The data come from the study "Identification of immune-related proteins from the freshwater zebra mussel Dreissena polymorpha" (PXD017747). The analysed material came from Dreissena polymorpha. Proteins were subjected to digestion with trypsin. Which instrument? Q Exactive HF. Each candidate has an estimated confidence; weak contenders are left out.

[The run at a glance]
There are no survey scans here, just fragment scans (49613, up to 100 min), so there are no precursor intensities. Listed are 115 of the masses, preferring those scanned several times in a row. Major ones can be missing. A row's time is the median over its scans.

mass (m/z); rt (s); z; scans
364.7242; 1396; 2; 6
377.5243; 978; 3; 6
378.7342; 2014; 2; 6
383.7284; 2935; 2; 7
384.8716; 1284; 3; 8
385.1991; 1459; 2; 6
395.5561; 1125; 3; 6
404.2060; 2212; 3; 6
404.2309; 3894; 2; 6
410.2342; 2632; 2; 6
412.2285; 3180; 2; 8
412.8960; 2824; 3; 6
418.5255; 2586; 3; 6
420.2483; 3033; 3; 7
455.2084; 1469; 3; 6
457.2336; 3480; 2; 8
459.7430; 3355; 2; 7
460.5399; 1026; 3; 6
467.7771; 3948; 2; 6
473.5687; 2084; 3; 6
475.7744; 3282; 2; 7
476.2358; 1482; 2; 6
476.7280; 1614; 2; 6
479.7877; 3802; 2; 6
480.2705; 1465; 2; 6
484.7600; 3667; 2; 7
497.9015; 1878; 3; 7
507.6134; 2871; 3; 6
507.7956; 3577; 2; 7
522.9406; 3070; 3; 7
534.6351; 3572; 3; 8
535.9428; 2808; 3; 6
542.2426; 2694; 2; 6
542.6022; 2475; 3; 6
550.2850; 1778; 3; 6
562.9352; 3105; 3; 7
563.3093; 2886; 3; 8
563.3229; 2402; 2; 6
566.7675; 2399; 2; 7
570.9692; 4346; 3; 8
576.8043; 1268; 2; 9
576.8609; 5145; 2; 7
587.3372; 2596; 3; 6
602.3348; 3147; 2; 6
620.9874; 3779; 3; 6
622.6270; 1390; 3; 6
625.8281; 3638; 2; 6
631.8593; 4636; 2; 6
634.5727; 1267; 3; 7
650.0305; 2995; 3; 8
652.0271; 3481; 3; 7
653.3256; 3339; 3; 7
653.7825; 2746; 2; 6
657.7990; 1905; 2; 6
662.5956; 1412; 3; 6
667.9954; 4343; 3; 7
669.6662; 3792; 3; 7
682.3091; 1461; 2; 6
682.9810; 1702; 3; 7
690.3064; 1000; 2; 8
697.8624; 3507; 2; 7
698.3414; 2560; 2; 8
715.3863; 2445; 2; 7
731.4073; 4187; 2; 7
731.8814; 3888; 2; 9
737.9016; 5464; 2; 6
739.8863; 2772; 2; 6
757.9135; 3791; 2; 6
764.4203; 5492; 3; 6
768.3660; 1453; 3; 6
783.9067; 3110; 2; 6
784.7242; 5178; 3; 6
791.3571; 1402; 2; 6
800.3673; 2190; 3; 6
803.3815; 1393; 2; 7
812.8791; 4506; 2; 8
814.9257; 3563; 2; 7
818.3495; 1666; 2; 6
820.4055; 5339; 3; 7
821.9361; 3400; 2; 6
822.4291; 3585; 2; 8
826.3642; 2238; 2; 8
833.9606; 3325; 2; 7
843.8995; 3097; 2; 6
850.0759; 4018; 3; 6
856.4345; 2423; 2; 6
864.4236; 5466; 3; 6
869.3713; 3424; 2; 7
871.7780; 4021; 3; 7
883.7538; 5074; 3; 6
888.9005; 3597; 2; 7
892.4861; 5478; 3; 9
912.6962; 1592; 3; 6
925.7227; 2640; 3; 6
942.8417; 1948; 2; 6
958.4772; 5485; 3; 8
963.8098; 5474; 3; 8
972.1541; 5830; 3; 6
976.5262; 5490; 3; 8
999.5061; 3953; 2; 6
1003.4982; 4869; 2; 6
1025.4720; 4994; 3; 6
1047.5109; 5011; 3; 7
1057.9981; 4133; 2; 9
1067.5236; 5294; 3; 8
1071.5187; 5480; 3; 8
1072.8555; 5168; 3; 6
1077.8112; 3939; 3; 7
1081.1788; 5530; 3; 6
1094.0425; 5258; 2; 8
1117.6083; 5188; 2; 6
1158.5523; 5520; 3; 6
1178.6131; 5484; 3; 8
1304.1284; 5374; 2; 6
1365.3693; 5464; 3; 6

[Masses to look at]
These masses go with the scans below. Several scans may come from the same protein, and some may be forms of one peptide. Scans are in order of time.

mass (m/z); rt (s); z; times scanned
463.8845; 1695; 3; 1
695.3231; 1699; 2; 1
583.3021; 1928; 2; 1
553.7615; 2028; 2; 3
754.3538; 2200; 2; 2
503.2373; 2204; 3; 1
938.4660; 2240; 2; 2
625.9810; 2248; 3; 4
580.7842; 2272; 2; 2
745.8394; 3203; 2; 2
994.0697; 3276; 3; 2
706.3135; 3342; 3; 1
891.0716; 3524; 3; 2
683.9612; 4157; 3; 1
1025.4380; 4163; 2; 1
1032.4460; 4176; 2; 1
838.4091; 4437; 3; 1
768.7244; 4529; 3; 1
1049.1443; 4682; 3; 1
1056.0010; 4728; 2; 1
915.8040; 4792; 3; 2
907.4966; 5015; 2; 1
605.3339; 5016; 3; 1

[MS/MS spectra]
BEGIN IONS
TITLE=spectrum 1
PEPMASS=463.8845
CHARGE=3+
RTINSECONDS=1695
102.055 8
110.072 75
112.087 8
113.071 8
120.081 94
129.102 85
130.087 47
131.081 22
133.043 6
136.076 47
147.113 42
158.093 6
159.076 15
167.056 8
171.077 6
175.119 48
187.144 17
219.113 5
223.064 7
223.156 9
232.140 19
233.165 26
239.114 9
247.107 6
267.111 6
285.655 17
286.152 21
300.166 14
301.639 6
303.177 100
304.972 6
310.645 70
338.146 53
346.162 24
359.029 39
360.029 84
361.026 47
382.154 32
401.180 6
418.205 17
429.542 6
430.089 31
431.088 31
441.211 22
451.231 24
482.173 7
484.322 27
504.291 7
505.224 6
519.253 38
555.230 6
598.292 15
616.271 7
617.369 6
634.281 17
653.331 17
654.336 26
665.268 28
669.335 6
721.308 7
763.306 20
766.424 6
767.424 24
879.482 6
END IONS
Sequence: AEHIFASDTDQR
Certainty: 0.99
Close rivals: none close
From: Pyrroline-5-carboxylate reductase (DPMN_182961, A0A9D4DHC7)
What each peak is: Imm-E = 102.055 | Imm-H = 110.072 | Imm-R-NH3 = 112.087 | Imm-F = 120.081 | y1-NH3 = 158.093 | y1 = 175.119 | y2-NH3 = 286.152 | y2 = 303.177 | b3 = 338.146 | y3-NH3 = 401.180 | y3 = 418.205 | b4 = 451.231 | y4 = 519.253 | b5 = 598.292 | y5-H2O = 616.271 | y5 = 634.281 | b6 = 669.335 | y6 = 721.308

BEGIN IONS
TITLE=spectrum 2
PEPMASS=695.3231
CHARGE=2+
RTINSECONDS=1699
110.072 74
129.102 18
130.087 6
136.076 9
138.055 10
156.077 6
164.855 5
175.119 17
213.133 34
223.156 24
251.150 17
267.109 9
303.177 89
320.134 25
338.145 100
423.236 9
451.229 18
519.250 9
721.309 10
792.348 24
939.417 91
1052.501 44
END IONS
The same neutral mass as scan 1, in a different charge state and at about the same time. The peaks in common include that scan's b3, b4, y1, y2, y4 and y6.
Sequence: AEHIFASDTDQR
Certainty: 0.99
Close rivals: none close
From: Pyrroline-5-carboxylate reductase (DPMN_182961, A0A9D4DHC7)
What each peak is: Imm-H = 110.072 | y1 = 175.119 | internal HI-CO = 223.156 | internal HI = 251.150 | internal EH = 267.109 | y2 = 303.177 | b3-H2O = 320.134 | b3 = 338.145 | a4 = 423.236 | b4 = 451.229 | y4 = 519.250 | y6 = 721.309 | y7 = 792.348 | y8 = 939.417 | y9 = 1052.501

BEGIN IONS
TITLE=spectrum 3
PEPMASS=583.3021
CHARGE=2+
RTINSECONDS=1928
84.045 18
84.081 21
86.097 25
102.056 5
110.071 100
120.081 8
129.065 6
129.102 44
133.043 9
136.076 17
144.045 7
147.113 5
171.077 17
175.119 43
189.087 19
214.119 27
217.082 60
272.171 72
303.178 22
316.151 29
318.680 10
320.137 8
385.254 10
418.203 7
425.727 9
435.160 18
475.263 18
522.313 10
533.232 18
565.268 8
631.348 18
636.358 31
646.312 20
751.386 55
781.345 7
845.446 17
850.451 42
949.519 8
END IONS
Sequence: TDVVDNHIPR
Certainty: 0.99
Close rivals: none close
From: GST N-terminal domain-containing protein (DPMN_005030, A0A9D4MRC7)
What each peak is: Imm-L/I = 86.097 | Imm-H = 110.071 | y1 = 175.119 | a2 = 189.087 | b2 = 217.082 | y2 = 272.171 | b3 = 316.151 | y5++ = 318.680 | y3 = 385.254 | y7++ = 425.727 | y8++ = 475.263 | y4 = 522.313 | y5 = 636.358 | y6 = 751.386 | b7 = 781.345 | y7 = 850.451 | y8 = 949.519

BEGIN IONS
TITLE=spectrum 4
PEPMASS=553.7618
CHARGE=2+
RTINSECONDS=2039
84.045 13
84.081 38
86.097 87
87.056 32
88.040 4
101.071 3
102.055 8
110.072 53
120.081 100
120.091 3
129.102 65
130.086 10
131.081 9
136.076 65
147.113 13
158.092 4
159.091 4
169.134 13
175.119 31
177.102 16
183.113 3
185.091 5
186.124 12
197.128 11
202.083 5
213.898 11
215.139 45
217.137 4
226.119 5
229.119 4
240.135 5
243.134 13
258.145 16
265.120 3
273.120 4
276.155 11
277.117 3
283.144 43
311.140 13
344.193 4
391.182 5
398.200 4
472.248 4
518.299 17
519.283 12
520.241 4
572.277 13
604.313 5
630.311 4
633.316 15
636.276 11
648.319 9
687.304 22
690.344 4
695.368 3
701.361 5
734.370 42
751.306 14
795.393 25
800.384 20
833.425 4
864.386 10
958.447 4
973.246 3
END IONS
Sequence: FYFEKDEK via the M+1 peak
Certainty: 0.90
Close rivals: none close
From: GST N-terminal domain-containing protein (DPMN_005030, A0A9D4MRC7)
What each peak is: Imm-E-H2O = 84.045 | Imm-K-NH3 = 84.081 | Imm-D = 88.040 | Imm-E = 102.055 | Imm-F = 120.081 | y1-H2O = 129.102 | y1-NH3 = 130.086 | Imm-Y = 136.076 | y1 = 147.113 | y2-H2O = 258.145 | y2 = 276.155 | a2 = 283.144 | b2 = 311.140 | y3 = 391.182 | y6++ = 398.200 | y4 = 519.283 | internal FEKD = 520.241 | y5-H2O = 630.311 | y5 = 648.319 | y6 = 795.393 | y7 = 958.447

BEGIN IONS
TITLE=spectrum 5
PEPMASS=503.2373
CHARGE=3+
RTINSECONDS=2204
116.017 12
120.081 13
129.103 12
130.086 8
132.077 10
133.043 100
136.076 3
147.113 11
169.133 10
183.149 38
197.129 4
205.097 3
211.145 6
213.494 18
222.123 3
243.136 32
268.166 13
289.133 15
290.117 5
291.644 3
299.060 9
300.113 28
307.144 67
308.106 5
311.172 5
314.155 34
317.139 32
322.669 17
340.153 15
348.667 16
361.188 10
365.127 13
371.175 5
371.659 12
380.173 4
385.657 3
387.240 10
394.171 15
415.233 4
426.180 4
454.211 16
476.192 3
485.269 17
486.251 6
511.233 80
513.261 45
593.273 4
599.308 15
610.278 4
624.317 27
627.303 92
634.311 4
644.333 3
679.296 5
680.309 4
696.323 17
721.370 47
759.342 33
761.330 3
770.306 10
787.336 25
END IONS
Sequence: C(cam)RPVNC(cam)PIGFC(cam)K
Certainty: 0.99
Close rivals: none close
From: Sushi, von Willebrand factor type A, EGF and pentraxin domain-containing protein 1 (DPMN_153624, A0A9D4J685)
What each peak is: Imm-F = 120.081 | y1-H2O = 129.103 | y1-NH3 = 130.086 | a1 = 133.043 | y1 = 147.113 | internal PV-CO = 169.133 | internal PI-CO = 183.149 | internal PV = 197.129 | internal GF = 205.097 | internal PI = 211.145 | internal PIG = 268.166 | y2-H2O = 289.133 | y2-NH3 = 290.117 | b2-NH3 = 300.113 | y2 = 307.144 | internal FC(cam) = 308.106 | internal PVN = 311.172 | b5++ = 314.155 | b2 = 317.139 | y6++ = 361.188 | internal GFC(cam) = 365.127 | internal C(cam)PI = 371.175 | b6-NH3++ = 385.657 | b6++ = 394.171 | internal PIGF = 415.233 | y3 = 454.211 | y4 = 511.233 | b4 = 513.261 | a5 = 599.308 | b5-NH3 = 610.278 | y5 = 624.317 | b5 = 627.303 | y6 = 721.370 | a6 = 759.342 | b6-NH3 = 770.306 | b6 = 787.336

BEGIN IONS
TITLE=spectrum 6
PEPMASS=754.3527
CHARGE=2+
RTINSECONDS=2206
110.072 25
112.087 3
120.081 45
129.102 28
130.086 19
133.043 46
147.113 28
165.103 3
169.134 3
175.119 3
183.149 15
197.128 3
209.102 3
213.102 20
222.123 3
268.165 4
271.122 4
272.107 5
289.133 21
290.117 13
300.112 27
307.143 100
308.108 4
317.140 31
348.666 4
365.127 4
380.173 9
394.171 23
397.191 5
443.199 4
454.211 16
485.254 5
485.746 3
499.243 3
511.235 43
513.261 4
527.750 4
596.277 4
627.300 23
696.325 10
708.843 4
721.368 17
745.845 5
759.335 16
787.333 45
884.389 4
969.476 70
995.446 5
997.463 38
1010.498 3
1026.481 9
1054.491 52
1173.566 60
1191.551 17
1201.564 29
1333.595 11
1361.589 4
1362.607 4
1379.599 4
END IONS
Same neutral mass as scan 5, in a different charge state and at about the same time. Shared peaks include that scan's b5, b6, b6++, y1, y2, y3, y4 and y6.
Sequence: C(cam)RPVNC(cam)PIGFC(cam)K
Certainty: 0.99
Close rivals: none close
From: Sushi, von Willebrand factor type A, EGF and pentraxin domain-containing protein 1 (DPMN_153624, A0A9D4J685)
What each peak is: Imm-R-NH3 = 112.087 | Imm-F = 120.081 | y1-H2O = 129.102 | y1-NH3 = 130.086 | a1 = 133.043 | y1 = 147.113 | internal PV-CO = 169.134 | internal PV = 197.128 | internal PIG = 268.165 | y2-H2O = 289.133 | y2-NH3 = 290.117 | b2-NH3 = 300.112 | y2 = 307.143 | internal FC(cam) = 308.108 | b2 = 317.140 | internal GFC(cam) = 365.127 | b6++ = 394.171 | y3 = 454.211 | b8++ = 499.243 | y4 = 511.235 | b4 = 513.261 | b9++ = 527.750 | y10++ = 596.277 | b5 = 627.300 | y6 = 721.368 | p-NH3++ = 745.845 | a6 = 759.335 | b6 = 787.333 | b7 = 884.389 | a8 = 969.476 | y8 = 995.446 | b8 = 997.463 | b9 = 1054.491 | a10 = 1173.566 | y10 = 1191.551 | b10 = 1201.564 | a11 = 1333.595 | b11 = 1361.589

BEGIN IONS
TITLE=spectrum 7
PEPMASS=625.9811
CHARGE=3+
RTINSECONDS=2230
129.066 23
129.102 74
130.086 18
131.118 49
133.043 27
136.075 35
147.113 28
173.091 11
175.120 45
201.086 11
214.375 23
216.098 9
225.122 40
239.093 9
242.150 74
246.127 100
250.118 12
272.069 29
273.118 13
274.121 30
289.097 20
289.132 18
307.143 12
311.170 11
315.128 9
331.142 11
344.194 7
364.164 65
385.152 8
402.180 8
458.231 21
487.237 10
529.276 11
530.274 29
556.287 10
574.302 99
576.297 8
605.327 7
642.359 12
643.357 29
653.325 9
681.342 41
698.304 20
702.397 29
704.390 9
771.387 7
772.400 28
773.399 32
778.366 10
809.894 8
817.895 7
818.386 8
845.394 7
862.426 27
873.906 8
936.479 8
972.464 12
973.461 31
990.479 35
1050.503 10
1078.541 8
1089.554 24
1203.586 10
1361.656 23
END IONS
Sequence: IQC(cam)LGTNVQC(cam)KPIGC(cam)K
Certainty: 0.99
Close rivals: none close
From: Sushi, von Willebrand factor type A, EGF and pentraxin domain-containing protein 1 (DPMN_153624, A0A9D4J685)
What each peak is: y1-H2O = 129.102 | y1-NH3 = 130.086 | Imm-C(cam) = 133.043 | y1 = 147.113 | internal TN = 216.098 | b2-NH3 = 225.122 | b2 = 242.150 | internal C(cam)L-CO = 246.127 | internal GTN = 273.118 | internal C(cam)L = 274.121 | internal QC(cam) = 289.097 | y2-H2O = 289.132 | y2 = 307.143 | internal C(cam)LG = 331.142 | y3 = 364.164 | b3-NH3 = 385.152 | b3 = 402.180 | y8-NH3++ = 487.237 | y5 = 574.302 | y12++ = 681.342 | y6 = 702.397 | y14++ = 817.895 | y7-NH3 = 845.394 | y7 = 862.426 | y8-NH3 = 973.461 | y8 = 990.479 | y9 = 1089.554 | y10 = 1203.586 | y12 = 1361.656

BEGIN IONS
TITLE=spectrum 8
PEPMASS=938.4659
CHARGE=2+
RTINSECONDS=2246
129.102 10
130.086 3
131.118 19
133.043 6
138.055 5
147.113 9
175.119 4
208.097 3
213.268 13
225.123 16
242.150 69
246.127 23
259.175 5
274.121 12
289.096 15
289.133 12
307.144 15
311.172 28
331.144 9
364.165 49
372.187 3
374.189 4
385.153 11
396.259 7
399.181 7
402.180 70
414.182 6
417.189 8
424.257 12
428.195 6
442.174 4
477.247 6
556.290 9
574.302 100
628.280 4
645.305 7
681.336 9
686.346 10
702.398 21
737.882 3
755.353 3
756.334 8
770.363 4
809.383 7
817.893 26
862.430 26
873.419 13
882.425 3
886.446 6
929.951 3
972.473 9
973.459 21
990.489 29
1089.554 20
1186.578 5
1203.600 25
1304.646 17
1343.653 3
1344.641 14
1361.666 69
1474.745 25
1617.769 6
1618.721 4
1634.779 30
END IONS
The same neutral mass as scan 7, at another charge and at about the same time. Shared peaks include scan 7's y6, y7, y8, y9, y10, y12, y12++ and y14++.
Sequence: IQC(cam)LGTNVQC(cam)KPIGC(cam)K
Certainty: 0.99
Close rivals: none close
From: Sushi, von Willebrand factor type A, EGF and pentraxin domain-containing protein 1 (DPMN_153624, A0A9D4J685)
What each peak is: y1-H2O = 129.102 | y1-NH3 = 130.086 | Imm-C(cam) = 133.043 | y1 = 147.113 | b2-NH3 = 225.123 | b2 = 242.150 | internal C(cam)L-CO = 246.127 | internal C(cam)L = 274.121 | internal QC(cam) = 289.096 | y2-H2O = 289.133 | y2 = 307.144 | internal C(cam)LG = 331.144 | y3 = 364.165 | internal GTNV = 372.187 | a3 = 374.189 | b3-NH3 = 385.153 | internal KPIG = 396.259 | b3 = 402.180 | internal QC(cam)K = 417.189 | internal PIGC(cam) = 428.195 | y4 = 477.247 | y5 = 574.302 | y12++ = 681.336 | y6 = 702.398 | y13++ = 737.882 | y14-NH3++ = 809.383 | y14++ = 817.893 | y7 = 862.430 | b8 = 886.446 | p-NH3++ = 929.951 | y8-NH3 = 973.459 | y8 = 990.489 | y9 = 1089.554 | y10-NH3 = 1186.578 | y10 = 1203.600 | y11 = 1304.646 | y12-H2O = 1343.653 | y12-NH3 = 1344.641 | y12 = 1361.666 | y13 = 1474.745 | y14 = 1634.779

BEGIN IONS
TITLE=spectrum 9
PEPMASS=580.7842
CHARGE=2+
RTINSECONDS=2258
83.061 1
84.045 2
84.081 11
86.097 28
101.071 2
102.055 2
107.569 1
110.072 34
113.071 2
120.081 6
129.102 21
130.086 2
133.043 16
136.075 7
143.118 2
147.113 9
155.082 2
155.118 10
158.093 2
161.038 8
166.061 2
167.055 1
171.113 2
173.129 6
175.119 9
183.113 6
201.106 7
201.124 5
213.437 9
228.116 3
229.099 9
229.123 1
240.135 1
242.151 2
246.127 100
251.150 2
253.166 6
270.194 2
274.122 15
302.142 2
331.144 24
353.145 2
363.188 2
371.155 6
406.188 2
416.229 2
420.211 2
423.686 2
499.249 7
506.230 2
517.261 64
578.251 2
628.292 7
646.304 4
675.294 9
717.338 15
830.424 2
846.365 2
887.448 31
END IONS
Sequence: C(cam)IGIAEPGSEK
Certainty: 0.99
Close rivals: none close
From: Pyrroline-5-carboxylate reductase (DPMN_182961, A0A9D4DHC7)
What each peak is: Imm-E-H2O = 84.045 | Imm-K-NH3 = 84.081 | Imm-L/I = 86.097 | Imm-E = 102.055 | y1-H2O = 129.102 | y1-NH3 = 130.086 | a1 = 133.043 | internal IG-CO = 143.118 | y1 = 147.113 | internal PG = 155.082 | internal IG = 171.113 | internal GIA = 242.151 | a2 = 246.127 | b2 = 274.122 | b3 = 331.144 | y3 = 363.188 | internal EPGS = 371.155 | y4 = 420.211 | y5-H2O = 499.249 | y5 = 517.261 | y6-H2O = 628.292 | y6 = 646.304 | y7 = 717.338 | y8 = 830.424 | y9 = 887.448

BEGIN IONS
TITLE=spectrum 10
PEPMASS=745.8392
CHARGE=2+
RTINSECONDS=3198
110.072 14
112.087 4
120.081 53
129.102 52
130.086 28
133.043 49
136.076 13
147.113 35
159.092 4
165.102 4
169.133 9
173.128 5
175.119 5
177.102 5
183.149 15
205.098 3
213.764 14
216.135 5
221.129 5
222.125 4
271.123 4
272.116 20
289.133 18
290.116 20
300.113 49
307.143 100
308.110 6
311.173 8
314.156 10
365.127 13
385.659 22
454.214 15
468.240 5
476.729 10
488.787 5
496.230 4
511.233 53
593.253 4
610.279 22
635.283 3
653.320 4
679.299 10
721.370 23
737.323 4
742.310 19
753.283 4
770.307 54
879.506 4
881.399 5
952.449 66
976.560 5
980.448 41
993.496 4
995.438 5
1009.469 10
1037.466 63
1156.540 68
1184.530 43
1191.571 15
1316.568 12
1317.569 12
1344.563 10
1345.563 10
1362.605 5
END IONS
Relative to scan 5, this peptide measures about 17.03 Da lighter. Shared peaks include that scan's y1, y2, y3, y4 and y6. Moved by the same mass, divided by the ion's charge: that scan's b2 to 300.113, b4 to 496.230, b5 to 610.279, b6 to 770.307, b6++ to 385.659.
Sequence: C(pyrocam)RPVNC(cam)PIGFC(cam)K
Certainty: 0.75
Close rivals: none close
From: Sushi, von Willebrand factor type A, EGF and pentraxin domain-containing protein 1 (DPMN_153624, A0A9D4J685), if the peptide is right
What each peak is: Imm-R-NH3 = 112.087 | Imm-F = 120.081 | y1-H2O = 129.102 | y1-NH3 = 130.086 | Imm-C(cam) = 133.043 | y1 = 147.113 | internal GF-CO = 177.102 | internal GF = 205.098 | a2 = 272.116 | y2-H2O = 289.133 | y2-NH3 = 290.116 | b2 = 300.113 | y2 = 307.143 | internal PVN = 311.173 | internal GFC(cam) = 365.127 | b6++ = 385.659 | y3 = 454.214 | a4 = 468.240 | b4 = 496.230 | y4 = 511.233 | b5-NH3 = 593.253 | b5 = 610.279 | y6 = 721.370 | p-NH3++ = 737.323 | a6 = 742.310 | b6-NH3 = 753.283 | b6 = 770.307 | y7 = 881.399 | a8 = 952.449 | b8 = 980.448 | y8 = 995.438 | a9 = 1009.469 | b9 = 1037.466 | a10 = 1156.540 | b10 = 1184.530 | y10 = 1191.571 | a11 = 1316.568 | a11 M+1 = 1317.569 | b11 = 1344.563 | b11 M+1 = 1345.563

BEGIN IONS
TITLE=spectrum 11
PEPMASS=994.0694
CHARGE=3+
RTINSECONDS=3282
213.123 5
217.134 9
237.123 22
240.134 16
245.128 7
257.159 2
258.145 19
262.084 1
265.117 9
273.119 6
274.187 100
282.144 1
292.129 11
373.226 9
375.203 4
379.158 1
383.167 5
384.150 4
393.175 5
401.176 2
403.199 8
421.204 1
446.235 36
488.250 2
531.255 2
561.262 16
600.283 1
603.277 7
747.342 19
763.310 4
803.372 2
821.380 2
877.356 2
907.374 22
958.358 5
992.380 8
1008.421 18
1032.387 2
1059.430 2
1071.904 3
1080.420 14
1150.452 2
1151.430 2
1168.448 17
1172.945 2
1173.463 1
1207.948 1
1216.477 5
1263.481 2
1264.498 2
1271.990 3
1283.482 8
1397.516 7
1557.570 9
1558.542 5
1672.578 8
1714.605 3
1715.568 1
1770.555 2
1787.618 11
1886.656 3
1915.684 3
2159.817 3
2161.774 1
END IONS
Sequence: GVTYQSGQPFKDDC(cam)NDC(cam)TC(cam)WDGDVR
Certainty: 0.99
Close rivals: none close
From: Sushi, von Willebrand factor type A, EGF and pentraxin domain-containing protein 1 (DPMN_153624, A0A9D4J685)
What each peak is: internal PF-CO = 217.134 | internal TY-CO = 237.123 | b3-H2O = 240.134 | internal PF = 245.128 | y2-NH3 = 257.159 | b3 = 258.145 | internal C(cam)T = 262.084 | internal TY = 265.117 | internal QSG = 273.119 | y2 = 274.187 | internal YQ = 292.129 | internal PFK = 373.226 | internal YQS = 379.158 | internal TYQ = 393.175 | internal QSGQ = 401.176 | b4-H2O = 403.199 | b4 = 421.204 | y4 = 446.235 | internal PFKD = 488.250 | b5-H2O = 531.255 | y5 = 561.262 | internal PFKDD = 603.277 | y6 = 747.342 | internal PFKDDC(cam) = 763.310 | b8-H2O = 803.372 | b8 = 821.380 | y7 = 907.374 | y15++ = 958.358 | y8 = 1008.421 | y17-NH3++ = 1071.904 | y17++ = 1080.420 | y9-H2O = 1150.452 | y9-NH3 = 1151.430 | y9 = 1168.448 | y19++ = 1172.945 | y20-NH3++ = 1207.948 | y20++ = 1216.477 | y21-NH3++ = 1271.990 | y10 = 1283.482 | y11 = 1397.516 | y12 = 1557.570 | y13 = 1672.578 | y14-NH3 = 1770.555 | y14 = 1787.618 | y15 = 1915.684 | y17 = 2159.817

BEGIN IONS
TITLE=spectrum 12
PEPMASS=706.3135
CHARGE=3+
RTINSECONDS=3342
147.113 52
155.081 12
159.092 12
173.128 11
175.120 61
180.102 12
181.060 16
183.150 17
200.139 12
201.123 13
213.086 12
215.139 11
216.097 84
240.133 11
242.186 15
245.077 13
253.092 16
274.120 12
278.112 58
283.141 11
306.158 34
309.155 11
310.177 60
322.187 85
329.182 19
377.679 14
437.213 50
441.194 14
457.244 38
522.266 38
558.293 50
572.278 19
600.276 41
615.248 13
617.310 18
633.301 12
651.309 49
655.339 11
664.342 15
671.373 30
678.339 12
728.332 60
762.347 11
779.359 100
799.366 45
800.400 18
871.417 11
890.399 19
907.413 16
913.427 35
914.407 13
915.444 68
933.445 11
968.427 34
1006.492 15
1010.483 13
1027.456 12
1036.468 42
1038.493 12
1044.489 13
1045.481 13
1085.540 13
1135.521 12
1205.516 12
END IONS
Sequence: ALHDYQANC(cam)EDELTFYK
Certainty: 0.99
Close rivals: none close
From: phosphoinositide phospholipase C (DPMN_174369, A0A9D4E664)
What each peak is: y1 = 147.113 | y2 = 310.177 | b3 = 322.187 | b4 = 437.213 | y3 = 457.244 | y4 = 558.293 | a5 = 572.278 | b5 = 600.276 | y5 = 671.373 | b6 = 728.332 | b7 = 799.366 | b8 = 913.427 | y7 = 915.444 | y8-NH3 = 1027.456 | y8 = 1044.489

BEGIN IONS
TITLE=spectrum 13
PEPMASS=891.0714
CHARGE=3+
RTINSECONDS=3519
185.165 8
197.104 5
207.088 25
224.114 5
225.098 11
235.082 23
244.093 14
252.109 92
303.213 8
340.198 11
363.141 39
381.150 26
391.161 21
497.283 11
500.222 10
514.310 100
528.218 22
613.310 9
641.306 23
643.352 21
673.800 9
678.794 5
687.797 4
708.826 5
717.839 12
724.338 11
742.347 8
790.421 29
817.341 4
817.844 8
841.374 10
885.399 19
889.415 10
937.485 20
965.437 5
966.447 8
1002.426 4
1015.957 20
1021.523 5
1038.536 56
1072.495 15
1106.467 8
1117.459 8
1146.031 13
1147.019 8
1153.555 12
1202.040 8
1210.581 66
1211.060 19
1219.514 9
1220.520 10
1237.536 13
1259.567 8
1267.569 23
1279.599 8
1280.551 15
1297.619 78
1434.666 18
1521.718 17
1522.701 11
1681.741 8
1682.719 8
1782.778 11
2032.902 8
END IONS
Sequence: HNEFLTFTC(cam)SHSGDTFFEPNKR
Certainty: 0.99
Close rivals: none close
From: Sushi, von Willebrand factor type A, EGF and pentraxin domain-containing protein 1 (DPMN_153624, A0A9D4J685)
What each peak is: internal SH-CO = 197.104 | internal SH-H2O = 207.088 | a2 = 224.114 | internal SH = 225.098 | b2-NH3 = 235.082 | internal NE = 244.093 | b2 = 252.109 | y2 = 303.213 | internal PNK = 340.198 | b3-H2O = 363.141 | b3 = 381.150 | internal NEF = 391.161 | y4-NH3 = 497.283 | a4 = 500.222 | y4 = 514.310 | b4 = 528.218 | a5 = 613.310 | b5 = 641.306 | y5 = 643.352 | b11-H2O++ = 678.794 | b11++ = 687.797 | y12-H2O++ = 708.826 | y12++ = 717.839 | b6-H2O = 724.338 | b6 = 742.347 | y6 = 790.421 | b14++ = 817.341 | b14++ M+1 = 817.844 | y14++ = 841.374 | p-NH3+++ = 885.399 | b7 = 889.415 | y7 = 937.485 | y16++ = 965.437 | y17++ = 1015.957 | y8-NH3 = 1021.523 | y8 = 1038.536 | y18++ = 1072.495 | y19++ = 1146.031 | y9 = 1153.555 | y20-NH3++ = 1202.040 | y10 = 1210.581 | b10-H2O = 1219.514 | b10-NH3 = 1220.520 | b10 = 1237.536 | y21++ = 1267.569 | y11-H2O = 1279.599 | y11 = 1297.619 | y12 = 1434.666 | y13 = 1521.718 | y14 = 1681.741 | y15 = 1782.778

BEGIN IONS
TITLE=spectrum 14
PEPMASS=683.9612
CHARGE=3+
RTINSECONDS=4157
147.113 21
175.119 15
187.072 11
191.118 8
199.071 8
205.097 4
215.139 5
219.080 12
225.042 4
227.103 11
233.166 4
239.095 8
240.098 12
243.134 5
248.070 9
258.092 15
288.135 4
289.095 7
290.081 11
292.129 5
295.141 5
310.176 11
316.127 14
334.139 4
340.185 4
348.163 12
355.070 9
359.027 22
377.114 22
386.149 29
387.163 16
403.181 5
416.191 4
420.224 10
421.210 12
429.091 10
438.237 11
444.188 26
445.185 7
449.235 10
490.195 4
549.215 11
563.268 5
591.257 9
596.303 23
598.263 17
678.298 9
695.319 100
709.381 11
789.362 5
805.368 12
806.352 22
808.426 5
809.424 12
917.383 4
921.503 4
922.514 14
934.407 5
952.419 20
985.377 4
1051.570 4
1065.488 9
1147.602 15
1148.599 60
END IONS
Sequence: EGFAGFSC(cam)EIEQPC(cam)QYK
Certainty: 0.99
Close rivals: none close
From: Sushi, von Willebrand factor type A, EGF and pentraxin domain-containing protein 1 (DPMN_153624, A0A9D4J685)
What each peak is: y1 = 147.113 | b2 = 187.072 | internal GF = 205.097 | internal EI-CO = 215.139 | internal EI = 243.134 | internal SC(cam) = 248.070 | internal PC(cam) = 258.092 | internal C(cam)Q = 289.095 | internal C(cam)E = 290.081 | internal QY = 292.129 | y2 = 310.176 | b3-H2O = 316.127 | b3 = 334.139 | y5++ = 348.163 | internal SC(cam)E = 377.114 | internal QPC(cam) = 386.149 | b4-H2O = 387.163 | y3-H2O = 420.224 | y3-NH3 = 421.210 | y3 = 438.237 | b5-H2O = 444.188 | internal SC(cam)EI = 490.195 | internal PC(cam)QY = 549.215 | b6-H2O = 591.257 | y4 = 598.263 | y5 = 695.319 | y6-NH3 = 806.352 | y7-H2O = 934.407 | y7 = 952.419 | b9 = 985.377

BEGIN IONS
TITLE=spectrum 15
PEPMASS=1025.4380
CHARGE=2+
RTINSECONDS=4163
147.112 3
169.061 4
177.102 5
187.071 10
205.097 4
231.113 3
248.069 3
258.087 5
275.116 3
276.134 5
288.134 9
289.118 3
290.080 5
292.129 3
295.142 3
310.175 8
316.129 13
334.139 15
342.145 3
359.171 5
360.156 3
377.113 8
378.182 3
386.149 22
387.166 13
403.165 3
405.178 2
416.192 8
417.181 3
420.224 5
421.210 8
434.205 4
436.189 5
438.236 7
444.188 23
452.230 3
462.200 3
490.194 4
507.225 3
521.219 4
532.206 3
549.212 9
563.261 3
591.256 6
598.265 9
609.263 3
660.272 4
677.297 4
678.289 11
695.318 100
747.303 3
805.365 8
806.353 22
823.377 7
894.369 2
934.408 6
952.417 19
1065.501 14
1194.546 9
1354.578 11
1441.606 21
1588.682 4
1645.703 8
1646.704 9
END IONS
Same neutral mass as scan 14, in a different charge state and at about the same time. Shared peaks include that scan's b2, b3, y1, y2, y3, y4, y5 and y7.
Sequence: EGFAGFSC(cam)EIEQPC(cam)QYK
Certainty: 0.99
Close rivals: none close
From: Sushi, von Willebrand factor type A, EGF and pentraxin domain-containing protein 1 (DPMN_153624, A0A9D4J685)
What each peak is: y1 = 147.112 | b2-H2O = 169.061 | internal GF-CO = 177.102 | b2 = 187.071 | internal GF = 205.097 | internal SC(cam) = 248.069 | internal GFA = 276.134 | internal C(cam)E = 290.080 | internal QY = 292.129 | y2 = 310.175 | b3-H2O = 316.129 | b3 = 334.139 | internal SC(cam)E = 377.113 | internal QPC(cam) = 386.149 | b4-H2O = 387.166 | internal C(cam)EI = 403.165 | b4 = 405.178 | y3-H2O = 420.224 | y3-NH3 = 421.210 | a5 = 434.205 | y3 = 438.236 | b5-H2O = 444.188 | b5 = 462.200 | internal SC(cam)EI = 490.194 | internal C(cam)EIE = 532.206 | internal PC(cam)QY = 549.212 | b6-H2O = 591.256 | y4 = 598.265 | b6 = 609.263 | b7-H2O = 678.289 | y5 = 695.318 | y6-NH3 = 806.353 | y6 = 823.377 | y7-H2O = 934.408 | y7 = 952.417 | y8 = 1065.501 | y9 = 1194.546 | y10 = 1354.578 | y11 = 1441.606 | y12 = 1588.682 | y13 = 1645.703 | y13 M+1 = 1646.704

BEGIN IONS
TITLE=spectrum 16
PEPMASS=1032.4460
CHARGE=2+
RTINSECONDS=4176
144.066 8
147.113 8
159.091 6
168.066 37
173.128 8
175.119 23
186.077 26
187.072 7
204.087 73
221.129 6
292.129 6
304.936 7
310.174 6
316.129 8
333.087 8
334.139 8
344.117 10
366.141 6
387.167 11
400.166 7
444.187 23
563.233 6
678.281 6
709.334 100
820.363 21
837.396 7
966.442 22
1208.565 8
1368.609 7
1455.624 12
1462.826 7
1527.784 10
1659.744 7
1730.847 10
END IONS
Compared with scan 14, the neutral mass is about 14.02 Da heavier. Shared peaks include scan 14's b2, b3, y1 and y2. Moved by the same mass: that scan's y5 to 709.334, y7 to 966.442.
Sequence: EGFAGFSC(cam)EIEQPC(pam)QYK
Certainty: 0.70
Close rivals: none close
From: Sushi, von Willebrand factor type A, EGF and pentraxin domain-containing protein 1 (DPMN_153624, A0A9D4J685), if the peptide is right
What each peak is: y1 = 147.113 | b2 = 187.072 | internal QY = 292.129 | y2 = 310.174 | b3-H2O = 316.129 | b3 = 334.139 | b4-H2O = 387.167 | internal QPC(pam) = 400.166 | b5-H2O = 444.187 | internal PC(pam)QY = 563.233 | b7-H2O = 678.281 | y5 = 709.334 | y6-NH3 = 820.363 | y6 = 837.396 | y7 = 966.442 | y9 = 1208.565 | y10 = 1368.609 | y11 = 1455.624 | y13 = 1659.744

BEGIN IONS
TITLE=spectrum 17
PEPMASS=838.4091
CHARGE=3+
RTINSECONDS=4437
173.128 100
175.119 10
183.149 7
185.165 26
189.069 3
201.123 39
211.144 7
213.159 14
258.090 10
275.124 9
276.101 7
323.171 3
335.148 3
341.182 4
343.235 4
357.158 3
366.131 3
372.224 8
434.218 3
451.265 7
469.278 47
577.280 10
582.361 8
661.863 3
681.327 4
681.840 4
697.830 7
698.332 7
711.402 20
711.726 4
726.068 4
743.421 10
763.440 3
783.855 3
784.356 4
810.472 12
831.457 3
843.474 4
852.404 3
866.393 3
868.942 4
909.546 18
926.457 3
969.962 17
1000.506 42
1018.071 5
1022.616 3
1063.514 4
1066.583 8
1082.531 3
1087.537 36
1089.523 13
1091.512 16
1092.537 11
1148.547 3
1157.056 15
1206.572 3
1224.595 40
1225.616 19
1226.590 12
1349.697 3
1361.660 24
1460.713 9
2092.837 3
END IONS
Sequence: TVMGSVSDYIVHHSPC(cam)PVLVC(cam)R
Certainty: 0.99
Close rivals: none close
From: UspA domain-containing protein (DPMN_122414, A0A9D4GNI9)
What each peak is: a2 = 173.128 | y1 = 175.119 | internal IV-CO = 185.165 | internal MG = 189.069 | b2 = 201.123 | internal IV = 213.159 | internal PC(cam) = 258.090 | internal HH = 275.124 | internal MGS = 276.101 | y2 = 335.148 | internal C(cam)PV = 357.158 | internal SDY = 366.131 | y3 = 434.218 | y11++ = 681.327 | y6 = 743.421 | y14++ = 868.942 | y15++ = 926.457 | y16++ = 969.962 | y8 = 1000.506 | y19-H2O++ = 1082.531 | y9 = 1087.537 | y19++ = 1091.512 | y20-NH3++ = 1148.547 | y20++ = 1157.056 | y21++ = 1206.572 | y10 = 1224.595 | y11 = 1361.660 | y12 = 1460.713

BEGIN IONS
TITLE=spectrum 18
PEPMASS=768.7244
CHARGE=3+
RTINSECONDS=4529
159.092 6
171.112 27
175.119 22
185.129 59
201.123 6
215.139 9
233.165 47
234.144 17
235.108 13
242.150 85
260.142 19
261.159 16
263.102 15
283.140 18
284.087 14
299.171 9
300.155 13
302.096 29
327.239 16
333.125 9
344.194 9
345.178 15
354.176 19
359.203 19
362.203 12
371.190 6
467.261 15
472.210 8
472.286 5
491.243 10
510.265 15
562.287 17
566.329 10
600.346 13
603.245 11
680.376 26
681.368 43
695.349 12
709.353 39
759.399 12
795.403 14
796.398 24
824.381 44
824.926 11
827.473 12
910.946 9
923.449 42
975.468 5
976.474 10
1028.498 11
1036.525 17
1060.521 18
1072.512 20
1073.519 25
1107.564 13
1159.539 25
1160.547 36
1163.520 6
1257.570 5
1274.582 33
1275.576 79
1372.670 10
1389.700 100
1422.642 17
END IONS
Sequence: AIGLEGDMKPGQAIVDFAEQSK
Certainty: 0.99
Close rivals: none close
From: UspA domain-containing protein (DPMN_122414, A0A9D4GNI9)
What each peak is: internal IG = 171.112 | b2 = 185.129 | y2 = 234.144 | internal DF-CO = 235.108 | b3 = 242.150 | internal MK = 260.142 | internal DF = 263.102 | internal PGQ = 283.140 | internal EGD-H2O = 284.087 | internal GLE = 300.155 | internal EGD = 302.096 | y3-H2O = 344.194 | y3-NH3 = 345.178 | internal PGQA = 354.176 | y3 = 362.203 | internal PGQAI = 467.261 | y4 = 491.243 | y9-NH3++ = 510.265 | y5 = 562.287 | internal PGQAIV = 566.329 | y13++ = 695.349 | y6 = 709.353 | y14++ = 759.399 | y7 = 824.381 | y15++ = 824.926 | y17++ = 910.946 | y8 = 923.449 | y18++ = 975.468 | y9 = 1036.525 | y20++ = 1060.521 | y10 = 1107.564 | y13-NH3 = 1372.670 | y13 = 1389.700

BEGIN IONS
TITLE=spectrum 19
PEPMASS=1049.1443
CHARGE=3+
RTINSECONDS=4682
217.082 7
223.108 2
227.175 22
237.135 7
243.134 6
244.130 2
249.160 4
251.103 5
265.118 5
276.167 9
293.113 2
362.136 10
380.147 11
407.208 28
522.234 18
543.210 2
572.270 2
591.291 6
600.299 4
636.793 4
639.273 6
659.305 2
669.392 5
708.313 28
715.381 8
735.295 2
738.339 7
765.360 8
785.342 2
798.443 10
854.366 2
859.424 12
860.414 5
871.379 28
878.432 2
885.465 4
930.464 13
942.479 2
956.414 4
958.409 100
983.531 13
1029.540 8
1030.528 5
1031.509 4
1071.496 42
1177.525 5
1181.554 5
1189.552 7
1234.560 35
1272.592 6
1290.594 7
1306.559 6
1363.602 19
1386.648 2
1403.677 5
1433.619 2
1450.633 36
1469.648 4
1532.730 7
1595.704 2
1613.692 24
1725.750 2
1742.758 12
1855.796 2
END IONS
Sequence: IIADKQESGSC(cam)TLEYSEYISYWDMTR
Certainty: 0.99
Close rivals: none close
From: Sushi, von Willebrand factor type A, EGF and pentraxin domain-containing protein 1 (DPMN_153624, A0A9D4J685)
What each peak is: internal ES = 217.082 | internal YS-CO = 223.108 | b2 = 227.175 | internal LE = 243.134 | internal DK = 244.130 | internal YS = 251.103 | internal EY-CO = 265.118 | y2 = 276.167 | internal EY = 293.113 | internal EYS-H2O = 362.136 | internal EYS = 380.147 | y3 = 407.208 | y4 = 522.234 | internal YSEY = 543.210 | b12-H2O++ = 636.793 | b6 = 669.392 | y5 = 708.313 | b7 = 798.443 | y6 = 871.379 | b8 = 885.465 | b9 = 942.479 | y7 = 958.409 | y8 = 1071.496 | b11 = 1189.552 | y9 = 1234.560 | b12-H2O = 1272.592 | b12 = 1290.594 | y10 = 1363.602 | b13-NH3 = 1386.648 | b13 = 1403.677 | y11-NH3 = 1433.619 | y11 = 1450.633 | b14 = 1532.730 | y12-H2O = 1595.704 | y12 = 1613.692 | y13 = 1742.758

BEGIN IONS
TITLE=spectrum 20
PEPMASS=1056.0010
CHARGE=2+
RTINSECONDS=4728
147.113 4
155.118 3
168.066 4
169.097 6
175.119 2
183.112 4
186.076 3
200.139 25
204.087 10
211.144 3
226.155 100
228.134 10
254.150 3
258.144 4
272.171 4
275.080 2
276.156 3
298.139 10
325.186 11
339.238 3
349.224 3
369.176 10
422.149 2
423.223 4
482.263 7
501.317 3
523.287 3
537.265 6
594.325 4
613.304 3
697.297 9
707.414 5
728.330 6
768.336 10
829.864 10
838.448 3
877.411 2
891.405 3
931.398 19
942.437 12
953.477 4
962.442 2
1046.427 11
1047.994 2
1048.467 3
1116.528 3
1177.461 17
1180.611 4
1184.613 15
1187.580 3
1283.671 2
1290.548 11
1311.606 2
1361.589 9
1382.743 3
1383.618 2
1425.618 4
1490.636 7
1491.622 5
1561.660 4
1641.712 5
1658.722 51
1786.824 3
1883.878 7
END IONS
Sequence: NLPKPADALMEYAC(cam)NFEK
Certainty: 0.75
Close rivals: none close
What each peak is: y1 = 147.113 | internal PA = 169.097 | a2 = 200.139 | internal LP = 211.144 | internal PK = 226.155 | b2 = 228.134 | y2-H2O = 258.144 | internal C(cam)N = 275.080 | y2 = 276.156 | b3 = 325.186 | internal LPK = 339.238 | internal C(cam)NF = 422.149 | y3 = 423.223 | y4 = 537.265 | y5 = 697.297 | y6 = 768.336 | y14++ = 829.864 | y7 = 931.398 | y16++ = 942.437 | b11 = 1180.611 | y12 = 1490.636 | y13 = 1561.660 | y14-NH3 = 1641.712 | y14 = 1658.722 | y15 = 1786.824 | y16 = 1883.878

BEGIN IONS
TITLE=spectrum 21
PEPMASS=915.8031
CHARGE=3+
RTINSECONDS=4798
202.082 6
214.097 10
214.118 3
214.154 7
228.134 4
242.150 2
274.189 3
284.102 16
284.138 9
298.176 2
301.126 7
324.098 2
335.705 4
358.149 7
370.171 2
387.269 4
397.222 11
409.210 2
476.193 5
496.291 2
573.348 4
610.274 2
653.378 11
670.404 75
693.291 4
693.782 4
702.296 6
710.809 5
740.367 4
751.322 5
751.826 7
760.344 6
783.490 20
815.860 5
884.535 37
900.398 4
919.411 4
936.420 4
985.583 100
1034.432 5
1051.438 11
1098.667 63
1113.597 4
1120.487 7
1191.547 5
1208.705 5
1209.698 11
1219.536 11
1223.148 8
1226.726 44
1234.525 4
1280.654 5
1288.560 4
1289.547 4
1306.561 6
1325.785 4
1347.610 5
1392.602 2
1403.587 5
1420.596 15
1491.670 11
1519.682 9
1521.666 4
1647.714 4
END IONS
Sequence: WNGYC(cam)VRDPASNVQITTIPWIVR
Certainty: 0.99
Close rivals: none close
From: Uncharacterized protein (DPMN_037637, A0A9D4RQ01)
What each peak is: internal SN = 202.082 | internal NV = 214.118 | internal QI-CO = 214.154 | internal VQ = 228.134 | internal QI = 242.150 | y2 = 274.189 | b2-NH3 = 284.102 | internal PW = 284.138 | b2 = 301.126 | y5++ = 335.705 | b3 = 358.149 | internal PASN = 370.171 | y3 = 387.269 | internal IPW = 397.222 | internal PWIV = 496.291 | y4 = 573.348 | b10++ = 610.274 | y5-NH3 = 653.378 | y5 = 670.404 | b12-NH3++ = 702.296 | b12++ = 710.809 | b13-H2O++ = 751.322 | b13-NH3++ = 751.826 | b13++ = 760.344 | y6 = 783.490 | b14-NH3++ = 815.860 | y7 = 884.535 | b7 = 936.420 | y8 = 985.583 | b8-NH3 = 1034.432 | b8 = 1051.438 | y9 = 1098.667 | y10-H2O = 1208.705 | y10-NH3 = 1209.698 | b10 = 1219.536 | y21++ = 1223.148 | y10 = 1226.726 | b11-H2O = 1288.560 | b11-NH3 = 1289.547 | b11 = 1306.561 | y11 = 1325.785 | b12-NH3 = 1403.587 | b12 = 1420.596 | a13 = 1491.670 | b13 = 1519.682 | b14 = 1647.714

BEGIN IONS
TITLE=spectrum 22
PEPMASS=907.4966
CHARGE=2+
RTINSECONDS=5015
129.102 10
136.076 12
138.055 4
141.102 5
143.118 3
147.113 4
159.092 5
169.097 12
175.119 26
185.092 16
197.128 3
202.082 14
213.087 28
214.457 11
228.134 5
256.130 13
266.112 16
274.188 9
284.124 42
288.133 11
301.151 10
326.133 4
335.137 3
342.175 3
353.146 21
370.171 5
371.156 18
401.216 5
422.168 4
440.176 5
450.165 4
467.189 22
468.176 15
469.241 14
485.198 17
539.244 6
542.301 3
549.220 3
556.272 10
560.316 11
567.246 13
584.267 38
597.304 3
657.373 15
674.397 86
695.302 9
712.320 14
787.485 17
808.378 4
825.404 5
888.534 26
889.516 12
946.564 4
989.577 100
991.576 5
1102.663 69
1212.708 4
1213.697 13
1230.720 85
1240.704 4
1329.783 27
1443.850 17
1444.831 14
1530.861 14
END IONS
Sequence: DPASNVQITTIPW(kyn)IVR
Certainty: 0.85
Close rivals: none close
From: Uncharacterized protein (DPMN_037637, A0A9D4RQ01)
What each peak is: internal PA-CO = 141.102 | Imm-W = 159.092 | internal PA = 169.097 | y1 = 175.119 | a2 = 185.092 | internal SN = 202.082 | b2 = 213.087 | internal VQ = 228.134 | a3 = 256.130 | b3-H2O = 266.112 | y2 = 274.188 | b3 = 284.124 | internal PW(kyn) = 288.133 | internal SNV = 301.151 | internal NVQ = 342.175 | b4-H2O = 353.146 | internal PASN = 370.171 | b4 = 371.156 | internal IPW(kyn) = 401.216 | b5-H2O = 467.189 | b5-NH3 = 468.176 | internal PASNV = 469.241 | b5 = 485.198 | a6 = 556.272 | y4-NH3 = 560.316 | b6-NH3 = 567.246 | b6 = 584.267 | y5-NH3 = 657.373 | y5 = 674.397 | b7-NH3 = 695.302 | b7 = 712.320 | y6 = 787.485 | b8-NH3 = 808.378 | b8 = 825.404 | y7 = 888.534 | y8 = 989.577 | y9 = 1102.663 | y10-H2O = 1212.708 | y10-NH3 = 1213.697 | y10 = 1230.720 | y11 = 1329.783 | y13 = 1530.861

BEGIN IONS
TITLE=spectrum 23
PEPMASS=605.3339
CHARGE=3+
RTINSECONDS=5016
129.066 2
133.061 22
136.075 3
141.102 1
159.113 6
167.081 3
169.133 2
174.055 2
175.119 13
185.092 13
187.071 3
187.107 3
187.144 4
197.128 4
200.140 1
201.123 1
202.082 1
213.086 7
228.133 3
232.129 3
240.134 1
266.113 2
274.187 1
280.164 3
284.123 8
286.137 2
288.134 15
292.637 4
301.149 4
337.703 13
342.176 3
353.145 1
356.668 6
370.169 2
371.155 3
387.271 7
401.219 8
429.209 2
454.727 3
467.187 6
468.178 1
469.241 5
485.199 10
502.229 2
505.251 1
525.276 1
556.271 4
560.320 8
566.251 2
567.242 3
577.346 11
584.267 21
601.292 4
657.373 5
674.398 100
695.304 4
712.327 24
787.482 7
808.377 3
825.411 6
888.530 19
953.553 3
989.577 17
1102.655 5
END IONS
Same neutral mass as scan 22, in a different charge state and at about the same time. The peaks in common include scan 22's b8, y1, y2, y5, y6, y7, y8 and y9.
Sequence: DPASNVQITTIPW(kyn)IVR
Certainty: 0.90
Close rivals: none close
From: Uncharacterized protein (DPMN_037637, A0A9D4RQ01)
What each peak is: y1 = 175.119 | a2 = 185.092 | internal VQ-CO = 200.140 | internal SN = 202.082 | b2 = 213.086 | internal VQ = 228.133 | b3-H2O = 266.113 | y2 = 274.187 | b3 = 284.123 | internal PW(kyn) = 288.134 | internal SNV = 301.149 | y5++ = 337.703 | internal NVQ = 342.176 | b4-H2O = 353.145 | internal PASN = 370.169 | b4 = 371.155 | y3 = 387.271 | internal IPW(kyn) = 401.219 | internal SNVQ = 429.209 | b5-H2O = 467.187 | internal PASNV = 469.241 | b5 = 485.199 | a6 = 556.271 | y4-NH3 = 560.320 | b6-NH3 = 567.242 | y4 = 577.346 | b6 = 584.267 | y5-NH3 = 657.373 | y5 = 674.398 | b7-NH3 = 695.304 | b7 = 712.327 | y6 = 787.482 | b8-NH3 = 808.377 | b8 = 825.411 | y7 = 888.530 | y8 = 989.577 | y9 = 1102.655

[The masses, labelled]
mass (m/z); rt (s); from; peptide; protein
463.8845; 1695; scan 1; AEHIFASDTDQR; Pyrroline-5-carboxylate reductase (A0A9D4DHC7)
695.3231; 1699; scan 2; AEHIFASDTDQR; Pyrroline-5-carboxylate reductase (A0A9D4DHC7)
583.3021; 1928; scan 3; TDVVDNHIPR; GST N-terminal domain-containing protein (A0A9D4MRC7)
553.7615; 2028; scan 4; FYFEKDEK via the M+1 peak; GST N-terminal domain-containing protein (A0A9D4MRC7)
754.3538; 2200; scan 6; C(cam)RPVNC(cam)PIGFC(cam)K; Sushi, von Willebrand factor type A, EGF and pentraxin domain-containing protein 1 (A0A9D4J685)
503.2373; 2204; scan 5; C(cam)RPVNC(cam)PIGFC(cam)K; Sushi, von Willebrand factor type A, EGF and pentraxin domain-containing protein 1 (A0A9D4J685)
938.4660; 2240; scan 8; IQC(cam)LGTNVQC(cam)KPIGC(cam)K; Sushi, von Willebrand factor type A, EGF and pentraxin domain-containing protein 1 (A0A9D4J685)
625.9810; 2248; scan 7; IQC(cam)LGTNVQC(cam)KPIGC(cam)K; Sushi, von Willebrand factor type A, EGF and pentraxin domain-containing protein 1 (A0A9D4J685)
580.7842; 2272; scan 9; C(cam)IGIAEPGSEK; Pyrroline-5-carboxylate reductase (A0A9D4DHC7)
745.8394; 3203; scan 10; C(pyrocam)RPVNC(cam)PIGFC(cam)K (uncertain); Sushi, von Willebrand factor type A, EGF and pentraxin domain-containing protein 1 (A0A9D4J685), if the peptide is right
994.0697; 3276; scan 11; GVTYQSGQPFKDDC(cam)NDC(cam)TC(cam)WDGDVR; Sushi, von Willebrand factor type A, EGF and pentraxin domain-containing protein 1 (A0A9D4J685)
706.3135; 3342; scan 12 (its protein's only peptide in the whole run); ALHDYQANC(cam)EDELTFYK; phosphoinositide phospholipase C (A0A9D4E664) (rests on one peptide)
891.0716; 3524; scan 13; HNEFLTFTC(cam)SHSGDTFFEPNKR; Sushi, von Willebrand factor type A, EGF and pentraxin domain-containing protein 1 (A0A9D4J685)
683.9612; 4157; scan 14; EGFAGFSC(cam)EIEQPC(cam)QYK; Sushi, von Willebrand factor type A, EGF and pentraxin domain-containing protein 1 (A0A9D4J685)
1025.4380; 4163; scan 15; EGFAGFSC(cam)EIEQPC(cam)QYK; Sushi, von Willebrand factor type A, EGF and pentraxin domain-containing protein 1 (A0A9D4J685)
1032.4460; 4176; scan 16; EGFAGFSC(cam)EIEQPC(pam)QYK (uncertain); Sushi, von Willebrand factor type A, EGF and pentraxin domain-containing protein 1 (A0A9D4J685), if the peptide is right
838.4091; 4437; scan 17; TVMGSVSDYIVHHSPC(cam)PVLVC(cam)R; UspA domain-containing protein (A0A9D4GNI9)
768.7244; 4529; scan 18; AIGLEGDMKPGQAIVDFAEQSK; UspA domain-containing protein (A0A9D4GNI9)
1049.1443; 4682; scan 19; IIADKQESGSC(cam)TLEYSEYISYWDMTR; Sushi, von Willebrand factor type A, EGF and pentraxin domain-containing protein 1 (A0A9D4J685)
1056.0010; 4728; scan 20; NLPKPADALMEYAC(cam)NFEK (uncertain); -
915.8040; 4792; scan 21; WNGYC(cam)VRDPASNVQITTIPWIVR; Uncharacterized protein (A0A9D4RQ01)
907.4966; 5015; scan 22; DPASNVQITTIPW(kyn)IVR; Uncharacterized protein (A0A9D4RQ01)
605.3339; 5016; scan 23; DPASNVQITTIPW(kyn)IVR; Uncharacterized protein (A0A9D4RQ01)

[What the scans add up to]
- Scans 1, 2 and 9: 2 peptides of Pyrroline-5-carboxylate reductase (DPMN_182961, A0A9D4DHC7). These scans cover residues 39-50 and 163-173 of its 282 residues.
- Scans 3 and 4: 2 peptides of GST N-terminal domain-containing protein (DPMN_005030, A0A9D4MRC7). These scans cover residues 109-116 and 123-132 of its 173 residues.
- Scans 5, 6, 7, 8, 11, 13, 14, 15 and 19: 6 peptides of Sushi, von Willebrand factor type A, EGF and pentraxin domain-containing protein 1 (DPMN_153624, A0A9D4J685). These scans cover residues 829-854, 975-990, 1020-1041, 1072-1083, 1131-1147 and 1265-1289 of its 1313 residues. Scans 10 and 16 may belong here too.
- Scans 17 and 18: 2 peptides of UspA domain-containing protein (DPMN_122414, A0A9D4GNI9). These scans cover residues 89-110 and 127-148 of its 156 residues.
- Scans 21, 22 and 23: 2 peptides of Uncharacterized protein (DPMN_037637, A0A9D4RQ01). These scans cover residues 67-89 of its 129 residues.